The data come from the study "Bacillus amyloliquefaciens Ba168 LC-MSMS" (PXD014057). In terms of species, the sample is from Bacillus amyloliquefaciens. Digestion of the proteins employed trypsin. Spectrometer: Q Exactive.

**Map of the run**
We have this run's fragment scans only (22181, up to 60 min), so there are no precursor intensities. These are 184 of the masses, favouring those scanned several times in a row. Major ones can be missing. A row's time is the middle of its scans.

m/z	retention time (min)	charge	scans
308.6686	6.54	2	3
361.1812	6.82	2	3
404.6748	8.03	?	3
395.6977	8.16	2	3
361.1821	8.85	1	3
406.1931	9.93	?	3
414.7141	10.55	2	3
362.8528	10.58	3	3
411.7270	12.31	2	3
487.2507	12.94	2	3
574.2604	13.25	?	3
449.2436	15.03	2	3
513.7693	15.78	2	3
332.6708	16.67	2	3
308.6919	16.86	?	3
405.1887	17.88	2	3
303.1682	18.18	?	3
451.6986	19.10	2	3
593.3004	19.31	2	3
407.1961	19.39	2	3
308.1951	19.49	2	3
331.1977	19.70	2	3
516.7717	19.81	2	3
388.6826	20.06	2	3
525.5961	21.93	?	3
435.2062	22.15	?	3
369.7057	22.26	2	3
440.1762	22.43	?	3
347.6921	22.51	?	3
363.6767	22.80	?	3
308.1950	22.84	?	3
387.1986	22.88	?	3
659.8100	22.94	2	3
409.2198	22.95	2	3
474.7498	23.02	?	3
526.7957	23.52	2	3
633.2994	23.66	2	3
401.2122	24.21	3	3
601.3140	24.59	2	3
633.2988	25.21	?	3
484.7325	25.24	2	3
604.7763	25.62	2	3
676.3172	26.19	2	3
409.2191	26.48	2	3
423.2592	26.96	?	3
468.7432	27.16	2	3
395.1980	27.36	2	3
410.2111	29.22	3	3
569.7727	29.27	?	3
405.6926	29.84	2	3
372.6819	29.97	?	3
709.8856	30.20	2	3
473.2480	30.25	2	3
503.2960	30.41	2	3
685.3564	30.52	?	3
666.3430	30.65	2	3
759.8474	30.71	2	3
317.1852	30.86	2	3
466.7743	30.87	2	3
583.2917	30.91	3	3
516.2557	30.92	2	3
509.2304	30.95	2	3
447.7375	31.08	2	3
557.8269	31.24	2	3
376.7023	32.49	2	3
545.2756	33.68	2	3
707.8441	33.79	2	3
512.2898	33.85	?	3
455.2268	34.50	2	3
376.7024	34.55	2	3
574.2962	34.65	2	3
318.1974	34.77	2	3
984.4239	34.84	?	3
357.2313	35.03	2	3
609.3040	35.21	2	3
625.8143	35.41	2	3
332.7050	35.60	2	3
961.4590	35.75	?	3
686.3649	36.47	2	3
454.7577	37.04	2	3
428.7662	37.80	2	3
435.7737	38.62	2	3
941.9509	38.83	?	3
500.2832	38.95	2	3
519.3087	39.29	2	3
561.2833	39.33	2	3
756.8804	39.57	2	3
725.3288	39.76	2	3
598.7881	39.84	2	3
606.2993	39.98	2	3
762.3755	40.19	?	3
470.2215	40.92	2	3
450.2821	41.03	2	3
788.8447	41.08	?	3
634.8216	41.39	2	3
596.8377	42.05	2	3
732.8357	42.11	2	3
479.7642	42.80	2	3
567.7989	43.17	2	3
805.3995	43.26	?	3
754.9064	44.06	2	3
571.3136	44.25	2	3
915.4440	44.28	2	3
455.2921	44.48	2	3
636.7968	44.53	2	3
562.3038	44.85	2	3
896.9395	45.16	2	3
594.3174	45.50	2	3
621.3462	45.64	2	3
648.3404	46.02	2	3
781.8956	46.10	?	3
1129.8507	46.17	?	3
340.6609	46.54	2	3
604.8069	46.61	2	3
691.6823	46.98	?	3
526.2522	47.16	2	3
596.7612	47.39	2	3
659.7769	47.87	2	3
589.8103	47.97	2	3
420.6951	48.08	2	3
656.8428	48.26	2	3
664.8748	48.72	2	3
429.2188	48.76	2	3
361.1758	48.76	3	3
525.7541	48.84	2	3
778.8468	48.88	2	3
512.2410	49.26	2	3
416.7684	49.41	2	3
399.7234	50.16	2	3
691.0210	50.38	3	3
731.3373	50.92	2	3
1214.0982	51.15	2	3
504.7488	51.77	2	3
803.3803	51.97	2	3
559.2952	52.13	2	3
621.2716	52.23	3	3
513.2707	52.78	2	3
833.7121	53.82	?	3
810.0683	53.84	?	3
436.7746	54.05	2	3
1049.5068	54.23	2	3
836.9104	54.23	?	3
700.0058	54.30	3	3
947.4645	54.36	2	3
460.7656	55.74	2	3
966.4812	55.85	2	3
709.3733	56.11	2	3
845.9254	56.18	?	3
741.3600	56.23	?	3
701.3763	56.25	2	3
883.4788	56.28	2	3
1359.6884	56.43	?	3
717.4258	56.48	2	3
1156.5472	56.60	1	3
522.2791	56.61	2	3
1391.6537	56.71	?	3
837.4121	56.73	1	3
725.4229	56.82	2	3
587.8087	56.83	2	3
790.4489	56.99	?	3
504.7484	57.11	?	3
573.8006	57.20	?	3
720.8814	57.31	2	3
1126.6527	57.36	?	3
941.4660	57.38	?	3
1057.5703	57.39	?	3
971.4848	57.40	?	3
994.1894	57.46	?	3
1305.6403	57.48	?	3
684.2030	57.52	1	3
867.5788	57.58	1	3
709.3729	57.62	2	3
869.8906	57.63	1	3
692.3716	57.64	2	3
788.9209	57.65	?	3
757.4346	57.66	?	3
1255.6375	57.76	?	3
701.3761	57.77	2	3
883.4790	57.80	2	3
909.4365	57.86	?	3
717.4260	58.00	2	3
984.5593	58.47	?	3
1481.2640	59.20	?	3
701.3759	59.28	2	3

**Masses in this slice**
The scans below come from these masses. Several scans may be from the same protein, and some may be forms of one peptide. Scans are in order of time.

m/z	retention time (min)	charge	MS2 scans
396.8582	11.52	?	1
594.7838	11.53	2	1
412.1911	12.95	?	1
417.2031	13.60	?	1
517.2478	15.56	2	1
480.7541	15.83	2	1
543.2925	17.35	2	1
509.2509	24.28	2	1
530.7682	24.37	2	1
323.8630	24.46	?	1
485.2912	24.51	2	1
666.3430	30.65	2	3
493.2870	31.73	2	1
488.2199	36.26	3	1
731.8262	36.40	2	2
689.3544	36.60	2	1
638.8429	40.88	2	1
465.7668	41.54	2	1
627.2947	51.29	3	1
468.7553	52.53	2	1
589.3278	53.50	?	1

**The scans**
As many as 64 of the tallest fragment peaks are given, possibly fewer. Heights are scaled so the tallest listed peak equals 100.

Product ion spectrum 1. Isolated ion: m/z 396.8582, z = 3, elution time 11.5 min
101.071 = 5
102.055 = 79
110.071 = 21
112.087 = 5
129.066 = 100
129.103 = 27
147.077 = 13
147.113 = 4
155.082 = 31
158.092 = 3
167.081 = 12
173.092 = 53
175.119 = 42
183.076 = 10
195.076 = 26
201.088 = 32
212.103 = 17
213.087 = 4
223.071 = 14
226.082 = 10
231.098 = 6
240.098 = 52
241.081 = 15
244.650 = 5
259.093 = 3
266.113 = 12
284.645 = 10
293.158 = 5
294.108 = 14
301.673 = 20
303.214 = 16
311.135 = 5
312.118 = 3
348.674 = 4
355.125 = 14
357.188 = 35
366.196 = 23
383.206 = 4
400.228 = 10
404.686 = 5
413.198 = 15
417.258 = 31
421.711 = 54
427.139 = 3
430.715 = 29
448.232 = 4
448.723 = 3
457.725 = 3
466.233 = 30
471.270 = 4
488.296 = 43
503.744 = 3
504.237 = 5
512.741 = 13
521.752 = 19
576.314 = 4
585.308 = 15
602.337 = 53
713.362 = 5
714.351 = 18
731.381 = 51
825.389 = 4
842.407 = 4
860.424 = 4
Marked peaks:
y1 +R	175.119
y2 +K	303.214
y3 +N	417.258
y4 +A	488.296
y4²⁺	244.650
y5 +N	602.337
y5²⁺	301.673
y6 +E	731.381
y6²⁺	366.196
y7 +E	860.424
y7²⁺	430.715
y8²⁺ +A	466.233
y1-NH3	158.092
y3-NH3	400.228
y4-NH3	471.270
y5-NH3	585.308
y5-NH3²⁺	293.158
y6-H2O	713.362
y6-NH3	714.351
y6-H2O²⁺	357.188
y7-H2O	842.407
y7-H2O²⁺	421.711
y8-NH3²⁺	457.725
y9-NH3²⁺	521.752
b2-H2O	240.098
b2-NH3	241.081
b3-H2O	311.135
b3-NH3	312.118
a1	102.055
int. AE-CO	173.092
int. AE-H2O	183.076
int. AE	201.088
int. EE-CO	231.098
int. EE	259.093
Q immonium	101.071
R-NH3 immonium	112.087
Rank 1: EQAEENANKR (0.99)
Protein: ATP-dependent protease ATPase subunit HslU (hslU, A0AAP4DIQ0)

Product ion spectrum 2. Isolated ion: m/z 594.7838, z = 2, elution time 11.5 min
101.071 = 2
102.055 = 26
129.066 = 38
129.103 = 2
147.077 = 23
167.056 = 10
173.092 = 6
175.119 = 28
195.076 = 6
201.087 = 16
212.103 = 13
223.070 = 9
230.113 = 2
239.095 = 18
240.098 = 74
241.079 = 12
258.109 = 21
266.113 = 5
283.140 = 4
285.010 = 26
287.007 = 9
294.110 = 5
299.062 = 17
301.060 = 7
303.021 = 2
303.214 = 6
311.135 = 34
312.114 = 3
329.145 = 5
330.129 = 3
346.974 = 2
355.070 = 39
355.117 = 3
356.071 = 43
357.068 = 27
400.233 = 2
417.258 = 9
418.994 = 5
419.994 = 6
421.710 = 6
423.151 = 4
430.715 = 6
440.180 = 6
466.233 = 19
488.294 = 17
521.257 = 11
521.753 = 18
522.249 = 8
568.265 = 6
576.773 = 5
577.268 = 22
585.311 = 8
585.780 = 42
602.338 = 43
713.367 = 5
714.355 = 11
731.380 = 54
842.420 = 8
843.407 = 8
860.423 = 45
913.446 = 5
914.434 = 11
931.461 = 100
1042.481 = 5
The same neutral mass as scan 1, at another charge and at about the same time. Shared peaks include that scan's y2, y3, y4, y5, y6, y7, y7²⁺ and y8²⁺.
Marked peaks:
y1 +R	175.119
y2 +K	303.214
y3 +N	417.258
y4 +A	488.294
y5 +N	602.338
y6 +E	731.380
y7 +E	860.423
y7²⁺	430.715
y8 +A	931.461
y8²⁺	466.233
b2 +EQ	258.109
b3 +A	329.145
y3-NH3	400.233
y5-NH3	585.311
y6-H2O	713.367
y6-NH3	714.355
y7-H2O	842.420
y7-H2O²⁺	421.710
y8-H2O	913.446
y8-NH3	914.434
y9-H2O²⁺	521.257
y9-NH3²⁺	521.753
b2-H2O	240.098
b2-NH3	241.079
b3-H2O	311.135
b4-H2O	440.180
a1	102.055
a2	230.113
parent-H2O²⁺	585.780
int. AE-CO	173.092
int. AE	201.087
int. AEE	330.129
Q immonium	101.071
Rank 1: EQAEENANKR (0.99)
Protein: ATP-dependent protease ATPase subunit HslU (hslU, A0AAP4DIQ0)

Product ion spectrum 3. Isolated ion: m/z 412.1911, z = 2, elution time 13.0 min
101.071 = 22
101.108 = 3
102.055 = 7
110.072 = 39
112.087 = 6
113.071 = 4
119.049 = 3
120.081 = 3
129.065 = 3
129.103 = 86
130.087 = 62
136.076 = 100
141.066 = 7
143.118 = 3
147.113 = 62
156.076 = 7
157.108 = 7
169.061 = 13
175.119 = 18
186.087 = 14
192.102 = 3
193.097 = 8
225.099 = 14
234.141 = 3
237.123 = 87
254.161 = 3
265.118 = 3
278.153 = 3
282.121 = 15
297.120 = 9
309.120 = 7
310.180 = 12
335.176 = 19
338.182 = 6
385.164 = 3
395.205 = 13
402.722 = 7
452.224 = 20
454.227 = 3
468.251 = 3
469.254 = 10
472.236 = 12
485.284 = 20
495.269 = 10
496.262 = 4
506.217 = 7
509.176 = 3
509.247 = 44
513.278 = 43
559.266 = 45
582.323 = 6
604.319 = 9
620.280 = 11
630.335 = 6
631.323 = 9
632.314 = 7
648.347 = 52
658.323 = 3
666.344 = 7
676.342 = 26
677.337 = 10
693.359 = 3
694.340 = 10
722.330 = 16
Marked peaks:
y1 +K	147.113
y2 +M	278.153
y3 +G	335.176
y4 +H	472.236
y5 +S	559.266
y6 +Y	722.330
b2 +TY	265.118
y1-H2O	129.103
y1-NH3	130.087
y4-H2O	454.227
a2	237.123
int. SH	225.099
int. SHG	282.121
K immonium	101.108
H immonium	110.072
Y immonium	136.076
Rank 1: TYSHGMK (0.99)
Protein: ABC transporter ATP-binding protein (PV946_18090, A0AAP3YH33)

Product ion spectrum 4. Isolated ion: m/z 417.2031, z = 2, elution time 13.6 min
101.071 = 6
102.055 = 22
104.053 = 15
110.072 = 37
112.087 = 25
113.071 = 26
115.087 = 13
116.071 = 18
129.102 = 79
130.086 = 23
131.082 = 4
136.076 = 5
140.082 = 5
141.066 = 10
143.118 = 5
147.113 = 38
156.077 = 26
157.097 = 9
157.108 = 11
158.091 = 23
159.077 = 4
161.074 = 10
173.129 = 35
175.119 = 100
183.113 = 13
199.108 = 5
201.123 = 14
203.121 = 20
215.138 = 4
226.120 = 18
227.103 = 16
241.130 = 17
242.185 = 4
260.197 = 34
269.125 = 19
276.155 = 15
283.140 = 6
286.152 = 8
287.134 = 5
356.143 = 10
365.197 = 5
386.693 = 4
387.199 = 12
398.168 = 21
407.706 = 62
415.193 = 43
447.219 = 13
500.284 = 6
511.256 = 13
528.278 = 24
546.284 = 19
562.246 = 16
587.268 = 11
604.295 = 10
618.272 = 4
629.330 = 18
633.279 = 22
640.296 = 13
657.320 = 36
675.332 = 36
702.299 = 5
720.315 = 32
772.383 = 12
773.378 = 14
Marked peaks:
y2 +KE	276.155
y4 +GN	447.219
y5 +D	562.246
y6 +A	633.279
y7 +S	720.315
b2 +LS	201.123
y7-H2O	702.299
b2-H2O	183.113
a2	173.129
E immonium	102.055
Rank 1: LSADGNKE (0.90)
Protein: MotE family protein (PV946_12785, A0A9Q3LDP9)

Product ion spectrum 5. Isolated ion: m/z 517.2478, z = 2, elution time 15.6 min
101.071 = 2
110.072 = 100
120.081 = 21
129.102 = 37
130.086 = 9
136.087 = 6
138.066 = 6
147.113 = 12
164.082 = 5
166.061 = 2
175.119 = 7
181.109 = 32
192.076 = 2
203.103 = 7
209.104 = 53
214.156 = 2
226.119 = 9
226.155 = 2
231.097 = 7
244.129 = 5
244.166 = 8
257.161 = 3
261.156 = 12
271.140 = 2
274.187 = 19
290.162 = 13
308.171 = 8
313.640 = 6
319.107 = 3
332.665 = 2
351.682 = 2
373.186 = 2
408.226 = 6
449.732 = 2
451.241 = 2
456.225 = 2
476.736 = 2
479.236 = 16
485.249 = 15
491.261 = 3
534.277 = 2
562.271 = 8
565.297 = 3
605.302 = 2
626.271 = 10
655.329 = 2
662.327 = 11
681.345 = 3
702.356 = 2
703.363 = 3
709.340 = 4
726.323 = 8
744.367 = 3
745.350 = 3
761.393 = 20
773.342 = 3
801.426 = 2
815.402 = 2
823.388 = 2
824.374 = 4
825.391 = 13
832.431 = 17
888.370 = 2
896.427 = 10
Marked peaks:
y1 +K	147.113
y2 +N	261.156
y3 +F	408.226
y6 +GNM(ox)	726.323
y7 +V	825.391
y8 +A	896.427
b2 +HA	209.104
b3 +V	308.171
b5 +GN	479.236
b6 +M(ox)	626.271
b6²⁺	313.640
b7 +F	773.342
y1-H2O	129.102
y1-NH3	130.086
y2-NH3	244.129
y4-CH4SO	491.261
y5-CH4SO	605.302
y6-CH4SO	662.327
y7-CH4SO	761.393
y8-CH4SO	832.431
b3-H2O	290.162
b6-CH4SO	562.271
b7-CH4SO	709.340
b8-CH4SO	823.388
a2	181.109
a5	451.241
a7	745.350
parent-CH4SO²⁺	485.249
int. VGN	271.140
int. GNM(ox)	319.107
H immonium	110.072
F immonium	120.081
Rank 1: HAVGNM(ox)FNK (0.99)
Protein: General stress protein (BKP66_18175, A0A0D7XRG5)

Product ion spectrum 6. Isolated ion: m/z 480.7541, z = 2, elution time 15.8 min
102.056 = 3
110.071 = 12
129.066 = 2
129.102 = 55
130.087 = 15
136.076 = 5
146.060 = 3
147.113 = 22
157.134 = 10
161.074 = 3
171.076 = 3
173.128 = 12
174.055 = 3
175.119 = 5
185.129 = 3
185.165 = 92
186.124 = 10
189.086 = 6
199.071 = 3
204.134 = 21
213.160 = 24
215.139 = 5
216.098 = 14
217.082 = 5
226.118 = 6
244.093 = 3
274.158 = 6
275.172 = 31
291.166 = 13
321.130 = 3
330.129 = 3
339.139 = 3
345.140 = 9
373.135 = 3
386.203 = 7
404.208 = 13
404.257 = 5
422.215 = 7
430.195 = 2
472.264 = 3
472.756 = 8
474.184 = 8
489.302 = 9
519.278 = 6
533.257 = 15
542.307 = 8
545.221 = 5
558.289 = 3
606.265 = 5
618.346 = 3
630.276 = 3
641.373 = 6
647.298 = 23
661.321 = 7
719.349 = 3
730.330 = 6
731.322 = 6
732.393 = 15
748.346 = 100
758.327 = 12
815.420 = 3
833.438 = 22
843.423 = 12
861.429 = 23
Marked peaks:
y1 +K	147.113
y2 +G	204.134
y3 +A	275.172
y5 +EE	533.257
y6 +N	647.298
y7 +T	748.346
y8 +L	861.429
b2 +VL	213.160
y1-H2O	129.102
y1-NH3	130.087
y2-H2O	186.124
y4-H2O	386.203
y6-NH3	630.276
y7-H2O	730.330
y7-NH3	731.322
y8-H2O	843.423
y8-H2O²⁺	422.215
a2	185.165
int. AG	129.066
int. LT	215.139
int. TN	216.098
int. NE	244.093
int. EEA	330.129
int. TNE	345.140
int. NEE	373.135
int. TNEE	474.184
E immonium	102.056
Rank 1: VLTNEEAGK (0.99)
Protein: ATP-dependent protease ATPase subunit HslU (hslU, A0AAP4DIQ0)

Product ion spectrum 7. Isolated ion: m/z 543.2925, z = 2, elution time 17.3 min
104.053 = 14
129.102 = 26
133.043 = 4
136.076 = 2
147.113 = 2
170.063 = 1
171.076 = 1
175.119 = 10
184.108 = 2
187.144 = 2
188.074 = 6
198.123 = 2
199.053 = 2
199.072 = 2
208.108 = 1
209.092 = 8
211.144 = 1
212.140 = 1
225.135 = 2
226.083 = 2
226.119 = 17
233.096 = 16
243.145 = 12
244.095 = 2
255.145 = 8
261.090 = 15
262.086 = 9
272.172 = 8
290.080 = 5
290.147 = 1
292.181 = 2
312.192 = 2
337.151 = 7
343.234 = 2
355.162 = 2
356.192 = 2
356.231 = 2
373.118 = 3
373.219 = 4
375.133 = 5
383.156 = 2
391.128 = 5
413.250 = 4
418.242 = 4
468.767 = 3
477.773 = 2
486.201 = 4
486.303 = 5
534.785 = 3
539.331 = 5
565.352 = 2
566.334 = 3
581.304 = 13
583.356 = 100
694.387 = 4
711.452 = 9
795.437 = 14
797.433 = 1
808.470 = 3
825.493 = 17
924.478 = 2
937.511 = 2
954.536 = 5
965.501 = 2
Marked peaks:
y1 +R	175.119
y2 +P	272.172
y3 +T	373.219
y4 +L	486.303
y5 +P	583.356
y5²⁺	292.181
y6 +K	711.452
y6²⁺	356.231
y7 +N	825.493
y7²⁺	413.250
y8 +E	954.536
y8²⁺	477.773
b2 +ME	261.090
b3 +N	375.133
y2-NH3	255.145
y3-NH3	356.192
y5-NH3	566.334
y7-NH3	808.470
y8-NH3	937.511
y8-H2O²⁺	468.767
b4-NH3	486.201
a2	233.096
int. PL	211.144
int. NK	243.145
int. PLT	312.192
M immonium	104.053
Rank 1: MENKPLTPR (0.99)
Protein: ATP-dependent protease ATPase subunit HslU (hslU, A0AAP4DIQ0)
Likely also present: C(cam)ETIYKDR, 2+, precursor 542.76. Ions: b2 290.080, y2 290.147, b3 391.128, y3 418.242, y4 581.304, y5 694.387, y6 795.437, y7 924.478

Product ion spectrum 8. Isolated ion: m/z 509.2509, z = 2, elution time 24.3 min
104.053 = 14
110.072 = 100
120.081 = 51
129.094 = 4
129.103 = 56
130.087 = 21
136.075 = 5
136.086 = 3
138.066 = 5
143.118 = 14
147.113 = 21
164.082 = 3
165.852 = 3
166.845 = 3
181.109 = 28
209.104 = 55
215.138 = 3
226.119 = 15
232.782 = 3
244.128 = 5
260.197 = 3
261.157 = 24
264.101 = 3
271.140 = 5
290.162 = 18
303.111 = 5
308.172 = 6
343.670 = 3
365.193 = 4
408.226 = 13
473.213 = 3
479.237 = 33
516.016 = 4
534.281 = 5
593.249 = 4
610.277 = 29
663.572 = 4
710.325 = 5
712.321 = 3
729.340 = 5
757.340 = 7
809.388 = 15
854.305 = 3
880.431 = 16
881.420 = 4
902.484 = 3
Relative to scan 5, this peptide measures about 15.99 Da lighter. Recurring here: scan 5's b2, b3, b5, y1, y2 and y3. Shifted by that mass: scan 5's b6 to 610.277, b7 to 757.340, y6 to 710.325, y7 to 809.388, y8 to 880.431.
Marked peaks:
y1 +K	147.113
y2 +N	261.157
y3 +F	408.226
y6 +GNM	710.325
y7 +V	809.388
y8 +A	880.431
b2 +HA	209.104
b3 +V	308.172
b4 +G	365.193
b5 +N	479.237
b6 +M	610.277
b7 +F	757.340
y1-H2O	129.103
y1-NH3	130.087
y2-NH3	244.128
b3-H2O	290.162
b6-NH3	593.249
a2	181.109
int. VGN	271.140
int. GNM	303.111
M immonium	104.053
H immonium	110.072
F immonium	120.081
Rank 1: HAVGNMFNK (0.99)
Protein: General stress protein (BKP66_18175, A0A0D7XRG5)

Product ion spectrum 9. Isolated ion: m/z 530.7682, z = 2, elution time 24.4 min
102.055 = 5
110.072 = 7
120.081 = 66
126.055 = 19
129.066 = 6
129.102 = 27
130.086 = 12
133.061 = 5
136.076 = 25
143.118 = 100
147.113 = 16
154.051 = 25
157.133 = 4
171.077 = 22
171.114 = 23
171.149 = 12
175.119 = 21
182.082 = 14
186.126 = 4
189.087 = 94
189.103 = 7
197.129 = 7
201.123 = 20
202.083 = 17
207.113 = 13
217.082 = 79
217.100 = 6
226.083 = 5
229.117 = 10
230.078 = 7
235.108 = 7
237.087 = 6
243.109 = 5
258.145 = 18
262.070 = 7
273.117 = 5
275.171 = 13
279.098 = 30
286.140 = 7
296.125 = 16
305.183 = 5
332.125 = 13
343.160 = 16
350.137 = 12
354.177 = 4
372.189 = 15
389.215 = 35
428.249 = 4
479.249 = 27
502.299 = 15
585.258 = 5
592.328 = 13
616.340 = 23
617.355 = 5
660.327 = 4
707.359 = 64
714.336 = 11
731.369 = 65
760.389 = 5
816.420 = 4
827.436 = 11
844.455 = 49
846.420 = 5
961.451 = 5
Marked peaks:
y1 +K	147.113
y2 +Q	275.171
y3 +N	389.215
y4 +L	502.299
y5 +N	616.340
y6 +D	731.369
y7 +I	844.455
b2 +SE	217.082
y1-H2O	129.102
y1-NH3	130.086
y2-NH3	258.145
y3-NH3	372.189
y6-NH3	714.336
a2	189.087
int. IDN	343.160
E immonium	102.055
Rank 1: SEIDNLNQK (0.99)
Protein: MotE family protein (PV946_12785, A0A9Q3LDP9)

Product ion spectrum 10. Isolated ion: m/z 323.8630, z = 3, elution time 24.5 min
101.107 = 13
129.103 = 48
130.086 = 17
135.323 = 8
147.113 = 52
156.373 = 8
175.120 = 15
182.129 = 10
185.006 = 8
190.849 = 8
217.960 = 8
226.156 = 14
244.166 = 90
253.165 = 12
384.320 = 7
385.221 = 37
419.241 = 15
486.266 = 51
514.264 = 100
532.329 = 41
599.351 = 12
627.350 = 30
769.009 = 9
Marked peaks:
y1 +K	147.113
y2 +P	244.166
b3 +LRD	385.221
b4 +E	514.264
b5 +I	627.350
y1-H2O	129.103
y1-NH3	130.086
y2-H2O	226.156
b2-NH3	253.165
a4	486.266
a5	599.351
K immonium	101.107
Rank 1: LRDEIVPK (0.95)
Protein: ATP-dependent protease ATPase subunit HslU (hslU, A0AAP4DIQ0)

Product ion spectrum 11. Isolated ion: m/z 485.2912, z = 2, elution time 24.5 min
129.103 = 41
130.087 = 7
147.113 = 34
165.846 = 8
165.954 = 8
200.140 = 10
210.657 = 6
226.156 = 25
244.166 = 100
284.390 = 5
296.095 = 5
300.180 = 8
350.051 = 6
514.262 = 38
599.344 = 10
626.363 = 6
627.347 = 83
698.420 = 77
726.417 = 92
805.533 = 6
The same neutral mass as scan 10, at another charge and at about the same time. Shared peaks include scan 10's b4, b5, y1 and y2.
Marked peaks:
y1 +K	147.113
y2 +P	244.166
b4	514.262
b5 +I	627.347
b6 +V	726.417
y1-H2O	129.103
y1-NH3	130.087
y2-H2O	226.156
a6	698.420
Rank 1: LRDEIVPK (0.90)
Protein: ATP-dependent protease ATPase subunit HslU (hslU, A0AAP4DIQ0)

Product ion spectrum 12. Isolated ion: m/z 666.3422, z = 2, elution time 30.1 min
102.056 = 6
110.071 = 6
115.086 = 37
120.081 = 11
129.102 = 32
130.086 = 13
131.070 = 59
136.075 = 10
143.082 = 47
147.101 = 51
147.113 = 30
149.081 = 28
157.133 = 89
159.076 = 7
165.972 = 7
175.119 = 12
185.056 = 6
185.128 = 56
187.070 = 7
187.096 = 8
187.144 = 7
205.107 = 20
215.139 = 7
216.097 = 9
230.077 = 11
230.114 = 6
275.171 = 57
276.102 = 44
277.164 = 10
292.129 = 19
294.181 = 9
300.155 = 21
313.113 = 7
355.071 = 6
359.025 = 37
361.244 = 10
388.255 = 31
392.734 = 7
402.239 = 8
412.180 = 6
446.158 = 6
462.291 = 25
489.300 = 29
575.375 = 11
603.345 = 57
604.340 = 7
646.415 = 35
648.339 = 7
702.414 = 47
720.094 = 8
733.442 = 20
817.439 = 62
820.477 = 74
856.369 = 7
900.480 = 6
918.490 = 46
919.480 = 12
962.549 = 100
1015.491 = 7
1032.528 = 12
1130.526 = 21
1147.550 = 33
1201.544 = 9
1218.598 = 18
Marked peaks:
y1 +K	147.113
y3 +GA	275.171
y4 +I	388.255
y5 +T	489.300
y6 +N	603.345
y7 +V	702.414
y8 +D	817.439
y9 +T	918.490
y10 +N	1032.528
y11 +D	1147.550
y12 +A	1218.598
b2 +LA	185.128
b3 +D	300.155
y1-H2O	129.102
y1-NH3	130.086
y9-H2O	900.480
y11-NH3	1130.526
a2	157.133
int. AD-CO	159.076
int. AD	187.070
int. TI-CO	187.144
int. TI	215.139
int. NT	216.097
int. DN	230.077
Rank 1: LADNTDVNTIGAK (0.99)
Protein: General stress protein (BKP66_18175, A0A0D7XRG5)

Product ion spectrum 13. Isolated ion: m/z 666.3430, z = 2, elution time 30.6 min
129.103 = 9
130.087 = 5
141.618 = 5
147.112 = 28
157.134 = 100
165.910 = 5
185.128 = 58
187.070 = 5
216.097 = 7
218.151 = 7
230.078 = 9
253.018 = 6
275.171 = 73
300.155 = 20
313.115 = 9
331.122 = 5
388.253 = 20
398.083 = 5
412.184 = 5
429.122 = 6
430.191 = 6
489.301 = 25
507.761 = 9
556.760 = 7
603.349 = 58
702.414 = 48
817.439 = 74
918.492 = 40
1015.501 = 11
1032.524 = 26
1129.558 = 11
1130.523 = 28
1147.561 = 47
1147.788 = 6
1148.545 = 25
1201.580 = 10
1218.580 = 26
The same precursor as scan 12. The peaks in common include scan 12's y5, y6, y7, y8, y9, y10, y11 and y12.
Marked peaks:
y1 +K	147.112
y2 +A	218.151
y3 +G	275.171
y4 +I	388.253
y5 +T	489.301
y6 +N	603.349
y7 +V	702.414
y8 +D	817.439
y9 +T	918.492
y10 +N	1032.524
y11 +D	1147.561
y12 +A	1218.580
b2 +LA	185.128
b3 +D	300.155
y1-H2O	129.103
y1-NH3	130.087
y10-NH3	1015.501
y10-H2O²⁺	507.761
y11-H2O	1129.558
y11-NH3	1130.523
y12-NH3	1201.580
a2	157.134
int. AD	187.070
int. NT	216.097
int. DN	230.078
int. DNT-H2O	313.115
int. DNT	331.122
int. NTDV	430.191
Rank 1: LADNTDVNTIGAK (0.99)
Protein: General stress protein (BKP66_18175, A0A0D7XRG5)

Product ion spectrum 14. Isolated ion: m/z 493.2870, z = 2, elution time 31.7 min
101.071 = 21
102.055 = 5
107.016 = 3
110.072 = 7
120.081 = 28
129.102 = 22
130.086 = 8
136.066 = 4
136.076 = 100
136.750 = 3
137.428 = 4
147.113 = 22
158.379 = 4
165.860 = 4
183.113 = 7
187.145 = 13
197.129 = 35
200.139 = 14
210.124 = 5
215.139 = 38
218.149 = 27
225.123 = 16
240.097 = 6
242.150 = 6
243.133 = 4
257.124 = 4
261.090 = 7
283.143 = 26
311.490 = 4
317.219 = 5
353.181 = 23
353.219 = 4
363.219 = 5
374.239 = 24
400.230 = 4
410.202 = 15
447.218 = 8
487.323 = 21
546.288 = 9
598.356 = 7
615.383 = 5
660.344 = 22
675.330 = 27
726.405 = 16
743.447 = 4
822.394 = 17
Marked peaks:
y1 +K	147.113
y2 +A	218.149
y3 +V	317.219
y4 +G	374.239
y5 +L	487.323
y6 +Q	615.383
y7 +Q	743.447
b2 +EL	243.133
y1-H2O	129.102
y1-NH3	130.086
y2-H2O	200.139
y6-NH3	598.356
y7-NH3	726.405
b2-H2O	225.123
b3-H2O	353.181
a1	102.055
a2	215.139
Q immonium	101.071
Rank 1: ELQQLGVAK (0.99)
Protein: General stress protein (BKP66_18175, A0A0D7XRG5)

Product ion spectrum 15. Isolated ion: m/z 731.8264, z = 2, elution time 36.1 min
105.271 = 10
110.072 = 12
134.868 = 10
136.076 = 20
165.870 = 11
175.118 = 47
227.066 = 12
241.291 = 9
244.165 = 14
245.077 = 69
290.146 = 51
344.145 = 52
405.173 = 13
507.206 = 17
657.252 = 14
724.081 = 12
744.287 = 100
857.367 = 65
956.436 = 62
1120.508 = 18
Marked peaks:
y1 +R	175.118
y2 +D	290.146
y3 +D	405.173
y5 +HD	657.252
y6 +S	744.287
y7 +L	857.367
y8 +V	956.436
b2 +ED	245.077
b3 +V	344.145
b4 +Y	507.206
b2-H2O	227.066
H immonium	110.072
Y immonium	136.076
Rank 1: EDVYVLSHDDDR (0.99)
Protein: General stress protein (BKP66_18175, A0A0D7XRG5)

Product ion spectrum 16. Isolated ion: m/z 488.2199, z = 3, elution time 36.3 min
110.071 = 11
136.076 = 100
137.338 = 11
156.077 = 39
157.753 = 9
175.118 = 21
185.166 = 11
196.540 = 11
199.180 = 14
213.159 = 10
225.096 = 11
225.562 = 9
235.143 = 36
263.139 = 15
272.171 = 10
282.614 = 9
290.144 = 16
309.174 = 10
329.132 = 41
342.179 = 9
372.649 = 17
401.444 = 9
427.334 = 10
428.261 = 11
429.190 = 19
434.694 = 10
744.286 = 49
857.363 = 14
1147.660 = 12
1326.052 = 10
Same neutral mass as scan 15, at another charge and at about the same time. Recurring here: that scan's y1, y2, y6 and y7.
Marked peaks:
y1 +R	175.118
y2 +D	290.144
y5²⁺ +HDD	329.132
y6 +S	744.286
y6²⁺	372.649
y7 +L	857.363
y7²⁺	429.190
int. VL-CO	185.166
int. VL	213.159
int. SH	225.096
int. VY-CO	235.143
int. VY	263.139
H immonium	110.071
Y immonium	136.076
Rank 1: EDVYVLSHDDDR (0.90)
Protein: General stress protein (BKP66_18175, A0A0D7XRG5)

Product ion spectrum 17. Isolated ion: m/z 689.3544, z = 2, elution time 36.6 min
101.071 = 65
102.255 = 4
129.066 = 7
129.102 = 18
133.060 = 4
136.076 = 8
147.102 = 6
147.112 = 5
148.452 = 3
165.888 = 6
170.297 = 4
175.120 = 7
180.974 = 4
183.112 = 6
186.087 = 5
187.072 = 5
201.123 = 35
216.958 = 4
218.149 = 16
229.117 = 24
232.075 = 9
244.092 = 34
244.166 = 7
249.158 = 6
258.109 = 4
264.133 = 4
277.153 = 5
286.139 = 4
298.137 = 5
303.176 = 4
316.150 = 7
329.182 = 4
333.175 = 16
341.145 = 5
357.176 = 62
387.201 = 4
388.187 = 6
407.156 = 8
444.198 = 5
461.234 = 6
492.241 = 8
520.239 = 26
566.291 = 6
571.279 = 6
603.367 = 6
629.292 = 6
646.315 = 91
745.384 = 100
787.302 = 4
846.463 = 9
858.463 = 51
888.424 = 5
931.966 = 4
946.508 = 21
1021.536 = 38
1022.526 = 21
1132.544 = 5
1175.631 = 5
Marked peaks:
y1 +K	147.112
y2 +A	218.149
y3 +D	333.175
y4 +Q	461.234
y6 +GQ	646.315
y7 +V	745.384
y8 +I	858.463
y9 +Y	1021.536
b2 +LD	229.117
b3 +Q	357.176
b4 +Y	520.239
y1-H2O	129.102
y3-NH3	316.150
y5-H2O	571.279
y6-NH3	629.292
y10-H2O²⁺	566.291
a2	201.123
a3	329.182
a4	492.241
int. GQ	186.087
int. DA	187.072
int. DQ	244.092
int. YI-CO	249.158
int. YI	277.153
int. DQY	407.156
Q immonium	101.071
Y immonium	136.076
Rank 1: LDQYIVGQQDAK (0.99)
Protein: ATP-dependent protease ATPase subunit HslU (hslU, A0AAP4DIQ0)

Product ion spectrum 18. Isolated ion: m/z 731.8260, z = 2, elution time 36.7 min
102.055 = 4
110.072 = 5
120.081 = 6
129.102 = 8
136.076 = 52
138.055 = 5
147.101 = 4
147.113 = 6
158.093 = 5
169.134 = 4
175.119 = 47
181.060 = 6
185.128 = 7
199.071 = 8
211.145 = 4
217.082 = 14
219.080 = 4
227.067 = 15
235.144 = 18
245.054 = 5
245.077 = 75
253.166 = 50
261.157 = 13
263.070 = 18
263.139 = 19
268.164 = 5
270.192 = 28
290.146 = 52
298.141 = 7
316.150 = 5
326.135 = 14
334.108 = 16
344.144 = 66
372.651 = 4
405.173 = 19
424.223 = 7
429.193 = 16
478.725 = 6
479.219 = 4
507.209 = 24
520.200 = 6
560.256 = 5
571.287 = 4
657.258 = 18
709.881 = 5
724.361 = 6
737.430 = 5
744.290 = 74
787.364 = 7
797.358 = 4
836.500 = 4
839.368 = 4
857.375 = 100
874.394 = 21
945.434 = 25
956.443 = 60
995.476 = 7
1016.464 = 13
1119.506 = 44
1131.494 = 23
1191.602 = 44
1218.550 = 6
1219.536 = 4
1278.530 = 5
Same neutral mass as scan 16, at another charge and at about the same time. Shared peaks include scan 16's y1, y2, y6, y6²⁺, y7 and y7²⁺.
Marked peaks:
y1 +R	175.119
y2 +D	290.146
y3 +D	405.173
y4 +D	520.200
y5 +H	657.258
y6 +S	744.290
y6²⁺	372.651
y7 +L	857.375
y7²⁺	429.193
y8 +V	956.443
y8²⁺	478.725
y9 +Y	1119.506
y9²⁺	560.256
b2 +ED	245.077
b3 +V	344.144
b4 +Y	507.209
y1-NH3	158.093
y7-H2O	839.368
b2-H2O	227.067
b3-H2O	326.135
a1	102.055
a2	217.082
a3	316.150
int. VY-CO	235.144
int. VY	263.139
H immonium	110.072
Y immonium	136.076
Rank 1: EDVYVLSHDDDR (0.99)
Protein: General stress protein (BKP66_18175, A0A0D7XRG5)

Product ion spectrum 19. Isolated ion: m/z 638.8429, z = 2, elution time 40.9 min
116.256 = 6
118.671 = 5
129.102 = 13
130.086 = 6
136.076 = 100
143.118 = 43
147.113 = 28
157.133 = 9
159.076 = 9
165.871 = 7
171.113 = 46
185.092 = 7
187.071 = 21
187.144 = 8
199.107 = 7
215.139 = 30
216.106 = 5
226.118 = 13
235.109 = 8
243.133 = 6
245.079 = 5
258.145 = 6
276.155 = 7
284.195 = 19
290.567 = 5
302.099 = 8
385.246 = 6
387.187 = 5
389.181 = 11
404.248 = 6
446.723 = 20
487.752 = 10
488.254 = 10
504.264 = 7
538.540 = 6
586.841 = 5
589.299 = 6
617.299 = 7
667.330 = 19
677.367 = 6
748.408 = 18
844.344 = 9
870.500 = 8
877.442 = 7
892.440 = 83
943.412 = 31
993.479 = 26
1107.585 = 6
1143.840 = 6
Marked peaks:
y1 +K	147.113
y2 +E	276.155
y4 +VE	504.264
y5 +Y	667.330
y7 +PQ	892.440
y7²⁺	446.723
y8 +T	993.479
y10²⁺ +AI	589.299
b2 +VA	171.113
b3 +I	284.195
b4 +T	385.246
y1-H2O	129.102
y1-NH3	130.086
y2-H2O	258.145
y3-H2O	387.187
a2	143.118
int. IT-CO	187.144
int. TP	199.107
int. IT	215.139
int. PQ	226.118
int. PQY	389.181
Y immonium	136.076
Rank 1: VAITPQYVEEK (0.99)
Protein: ATP-dependent protease ATPase subunit HslU (hslU, A0AAP4DIQ0)

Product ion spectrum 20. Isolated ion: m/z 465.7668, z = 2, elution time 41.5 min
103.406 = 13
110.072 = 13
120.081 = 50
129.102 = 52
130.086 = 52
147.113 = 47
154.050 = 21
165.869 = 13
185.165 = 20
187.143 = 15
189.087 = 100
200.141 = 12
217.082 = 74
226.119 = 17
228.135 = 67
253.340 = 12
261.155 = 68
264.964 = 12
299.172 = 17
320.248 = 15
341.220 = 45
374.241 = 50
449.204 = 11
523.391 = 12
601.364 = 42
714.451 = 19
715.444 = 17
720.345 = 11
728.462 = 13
Marked peaks:
y1 +K	147.113
y2 +N	261.155
y3 +L	374.241
y5 +NI	601.364
y6 +I	714.451
b2 +SE	217.082
y1-H2O	129.102
y1-NH3	130.086
a2	189.087
int. IN-CO	200.141
int. IN	228.135
int. INI	341.220
Rank 1: SEINILNK (0.99)
Protein: MotE family protein (PV946_12785, A0A9Q3LDP9)

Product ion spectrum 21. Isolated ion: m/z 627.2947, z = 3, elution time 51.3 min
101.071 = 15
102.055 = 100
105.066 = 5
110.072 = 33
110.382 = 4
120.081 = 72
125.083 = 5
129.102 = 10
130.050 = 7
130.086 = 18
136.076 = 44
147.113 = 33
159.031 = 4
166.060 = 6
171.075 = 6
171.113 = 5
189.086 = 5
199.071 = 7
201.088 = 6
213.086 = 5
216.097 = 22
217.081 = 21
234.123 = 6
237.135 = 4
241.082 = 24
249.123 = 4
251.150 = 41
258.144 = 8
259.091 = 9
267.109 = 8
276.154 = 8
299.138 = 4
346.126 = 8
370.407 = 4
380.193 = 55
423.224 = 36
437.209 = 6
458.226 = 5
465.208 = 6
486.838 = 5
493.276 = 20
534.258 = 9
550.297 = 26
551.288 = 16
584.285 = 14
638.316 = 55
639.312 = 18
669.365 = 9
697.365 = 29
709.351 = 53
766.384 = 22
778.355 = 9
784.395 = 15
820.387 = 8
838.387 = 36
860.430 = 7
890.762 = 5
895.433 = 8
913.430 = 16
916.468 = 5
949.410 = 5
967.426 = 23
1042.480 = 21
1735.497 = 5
Marked peaks:
y1 +K	147.113
y2 +E	276.154
y3 +F	423.224
y4 +Q	551.288
y5 +S	638.316
y6 +A	709.351
y7 +E	838.387
y8 +E	967.426
b2 +IH	251.150
b3 +E	380.193
b4 +I	493.276
b5 +G	550.297
b6 +F	697.365
b7 +S	784.395
b8 +E	913.430
b9 +E	1042.480
y1-H2O	129.102
y1-NH3	130.086
y2-H2O	258.144
y4-NH3	534.258
y7-H2O	820.387
b7-H2O	766.384
b8-H2O	895.433
int. IG	171.113
int. SE-CO	189.086
int. SE-H2O	199.071
int. EA	201.088
int. SQ	216.097
int. SE	217.081
int. EE-H2O	241.082
int. EE	259.091
int. HE	267.109
int. SEE	346.126
Q immonium	101.071
E immonium	102.055
H immonium	110.072
F immonium	120.081
Rank 1: IHEIGFSEEEASQFEK (0.99)
Protein: General stress protein (BKP66_18175, A0A0D7XRG5)

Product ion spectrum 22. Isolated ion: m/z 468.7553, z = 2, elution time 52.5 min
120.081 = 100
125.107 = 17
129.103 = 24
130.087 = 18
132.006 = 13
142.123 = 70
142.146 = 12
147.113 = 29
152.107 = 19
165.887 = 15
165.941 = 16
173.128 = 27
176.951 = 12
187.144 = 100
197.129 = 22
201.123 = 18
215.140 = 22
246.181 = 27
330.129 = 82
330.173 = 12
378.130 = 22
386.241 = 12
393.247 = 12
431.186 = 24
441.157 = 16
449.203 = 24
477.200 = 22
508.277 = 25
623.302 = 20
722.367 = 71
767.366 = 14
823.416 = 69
Marked peaks:
y1 +K	147.113
y2 +V	246.181
y3 +F	393.247
y4 +D	508.277
y5 +D	623.302
y6 +V	722.367
y7 +T	823.416
b2 +LT	215.140
y1-H2O	129.103
y1-NH3	130.087
b2-H2O	197.129
a2	187.144
int. TV-CO	173.128
int. TV	201.123
int. VDD	330.129
int. DDF	378.130
int. VDDF	477.200
F immonium	120.081
Rank 1: LTVDDFVK (0.99)
Protein: ATP-dependent protease ATPase subunit HslU (hslU, A0AAP4DIQ0)

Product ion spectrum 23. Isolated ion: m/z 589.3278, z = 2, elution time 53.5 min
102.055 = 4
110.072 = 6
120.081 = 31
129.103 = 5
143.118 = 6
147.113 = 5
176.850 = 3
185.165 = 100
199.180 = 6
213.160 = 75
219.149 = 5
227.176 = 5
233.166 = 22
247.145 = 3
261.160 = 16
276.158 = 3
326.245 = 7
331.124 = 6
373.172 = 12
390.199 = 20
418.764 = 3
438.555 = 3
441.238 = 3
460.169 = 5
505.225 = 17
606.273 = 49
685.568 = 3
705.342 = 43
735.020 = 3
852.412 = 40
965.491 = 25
Marked peaks:
y1 +K	147.113
y2 +E	276.158
y3 +N	390.199
y4 +D	505.225
y5 +T	606.273
y6 +V	705.342
y7 +F	852.412
y8 +L	965.491
b2 +VL	213.160
b3 +L	326.245
y1-H2O	129.103
y3-NH3	373.172
a2	185.165
int. LL-CO	199.180
int. FV-CO	219.149
int. LL	227.176
int. LF-CO	233.166
int. FV	247.145
int. LF	261.160
int. TDN	331.124
int. TDNE	460.169
E immonium	102.055
F immonium	120.081
Rank 1: VLLFVTDNEK (0.99)
Protein: General stress protein (BKP66_18175, A0A0D7XRG5)

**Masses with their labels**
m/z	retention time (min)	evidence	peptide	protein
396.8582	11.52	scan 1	EQAEENANKR	hslU
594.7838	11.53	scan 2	EQAEENANKR	hslU
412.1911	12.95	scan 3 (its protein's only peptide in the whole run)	TYSHGMK	ABC transporter ATP-binding protein (A0AAP3YH33) (rests on one peptide)
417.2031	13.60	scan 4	LSADGNKE	MotE family protein (A0A9Q3LDP9)
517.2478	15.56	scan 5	HAVGNM(ox)FNK	General stress protein (A0A0D7XRG5)
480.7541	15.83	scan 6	VLTNEEAGK	hslU
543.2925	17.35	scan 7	MENKPLTPR	hslU
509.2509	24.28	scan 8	HAVGNMFNK	General stress protein (A0A0D7XRG5)
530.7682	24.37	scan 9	SEIDNLNQK	MotE family protein (A0A9Q3LDP9)
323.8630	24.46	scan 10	LRDEIVPK	hslU
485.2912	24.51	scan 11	LRDEIVPK	hslU
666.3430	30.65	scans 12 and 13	LADNTDVNTIGAK	General stress protein (A0A0D7XRG5)
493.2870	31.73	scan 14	ELQQLGVAK	General stress protein (A0A0D7XRG5)
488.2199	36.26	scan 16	EDVYVLSHDDDR	General stress protein (A0A0D7XRG5)
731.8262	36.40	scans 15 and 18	EDVYVLSHDDDR	General stress protein (A0A0D7XRG5)
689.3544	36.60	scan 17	LDQYIVGQQDAK	hslU
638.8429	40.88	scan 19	VAITPQYVEEK	hslU
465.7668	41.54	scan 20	SEINILNK	MotE family protein (A0A9Q3LDP9)
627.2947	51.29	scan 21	IHEIGFSEEEASQFEK	General stress protein (A0A0D7XRG5)
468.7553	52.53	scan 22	LTVDDFVK	hslU
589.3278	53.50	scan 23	VLLFVTDNEK	General stress protein (A0A0D7XRG5)

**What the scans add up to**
- Scans 1, 2, 6, 7, 10, 11, 17, 19 and 22: 7 peptides of ATP-dependent protease ATPase subunit HslU (hslU, A0AAP4DIQ0). These scans cover residues 4-12, 18-29, 49-56, 126-135, 250-258, 362-369 and 445-455 of its 470 residues.
- Scans 4, 9 and 20: 3 peptides of MotE family protein (PV946_12785, A0A9Q3LDP9). These scans cover residues 88-95, 102-110 and 197-204 of its 204 residues.
- Scans 5, 8, 12, 13, 14, 15, 16, 18, 21 and 23: 6 peptides of General stress protein (BKP66_18175, A0A0D7XRG5). These scans cover residues 20-40, 44-56, 62-70, 79-94 and 101-110 of its 115 residues.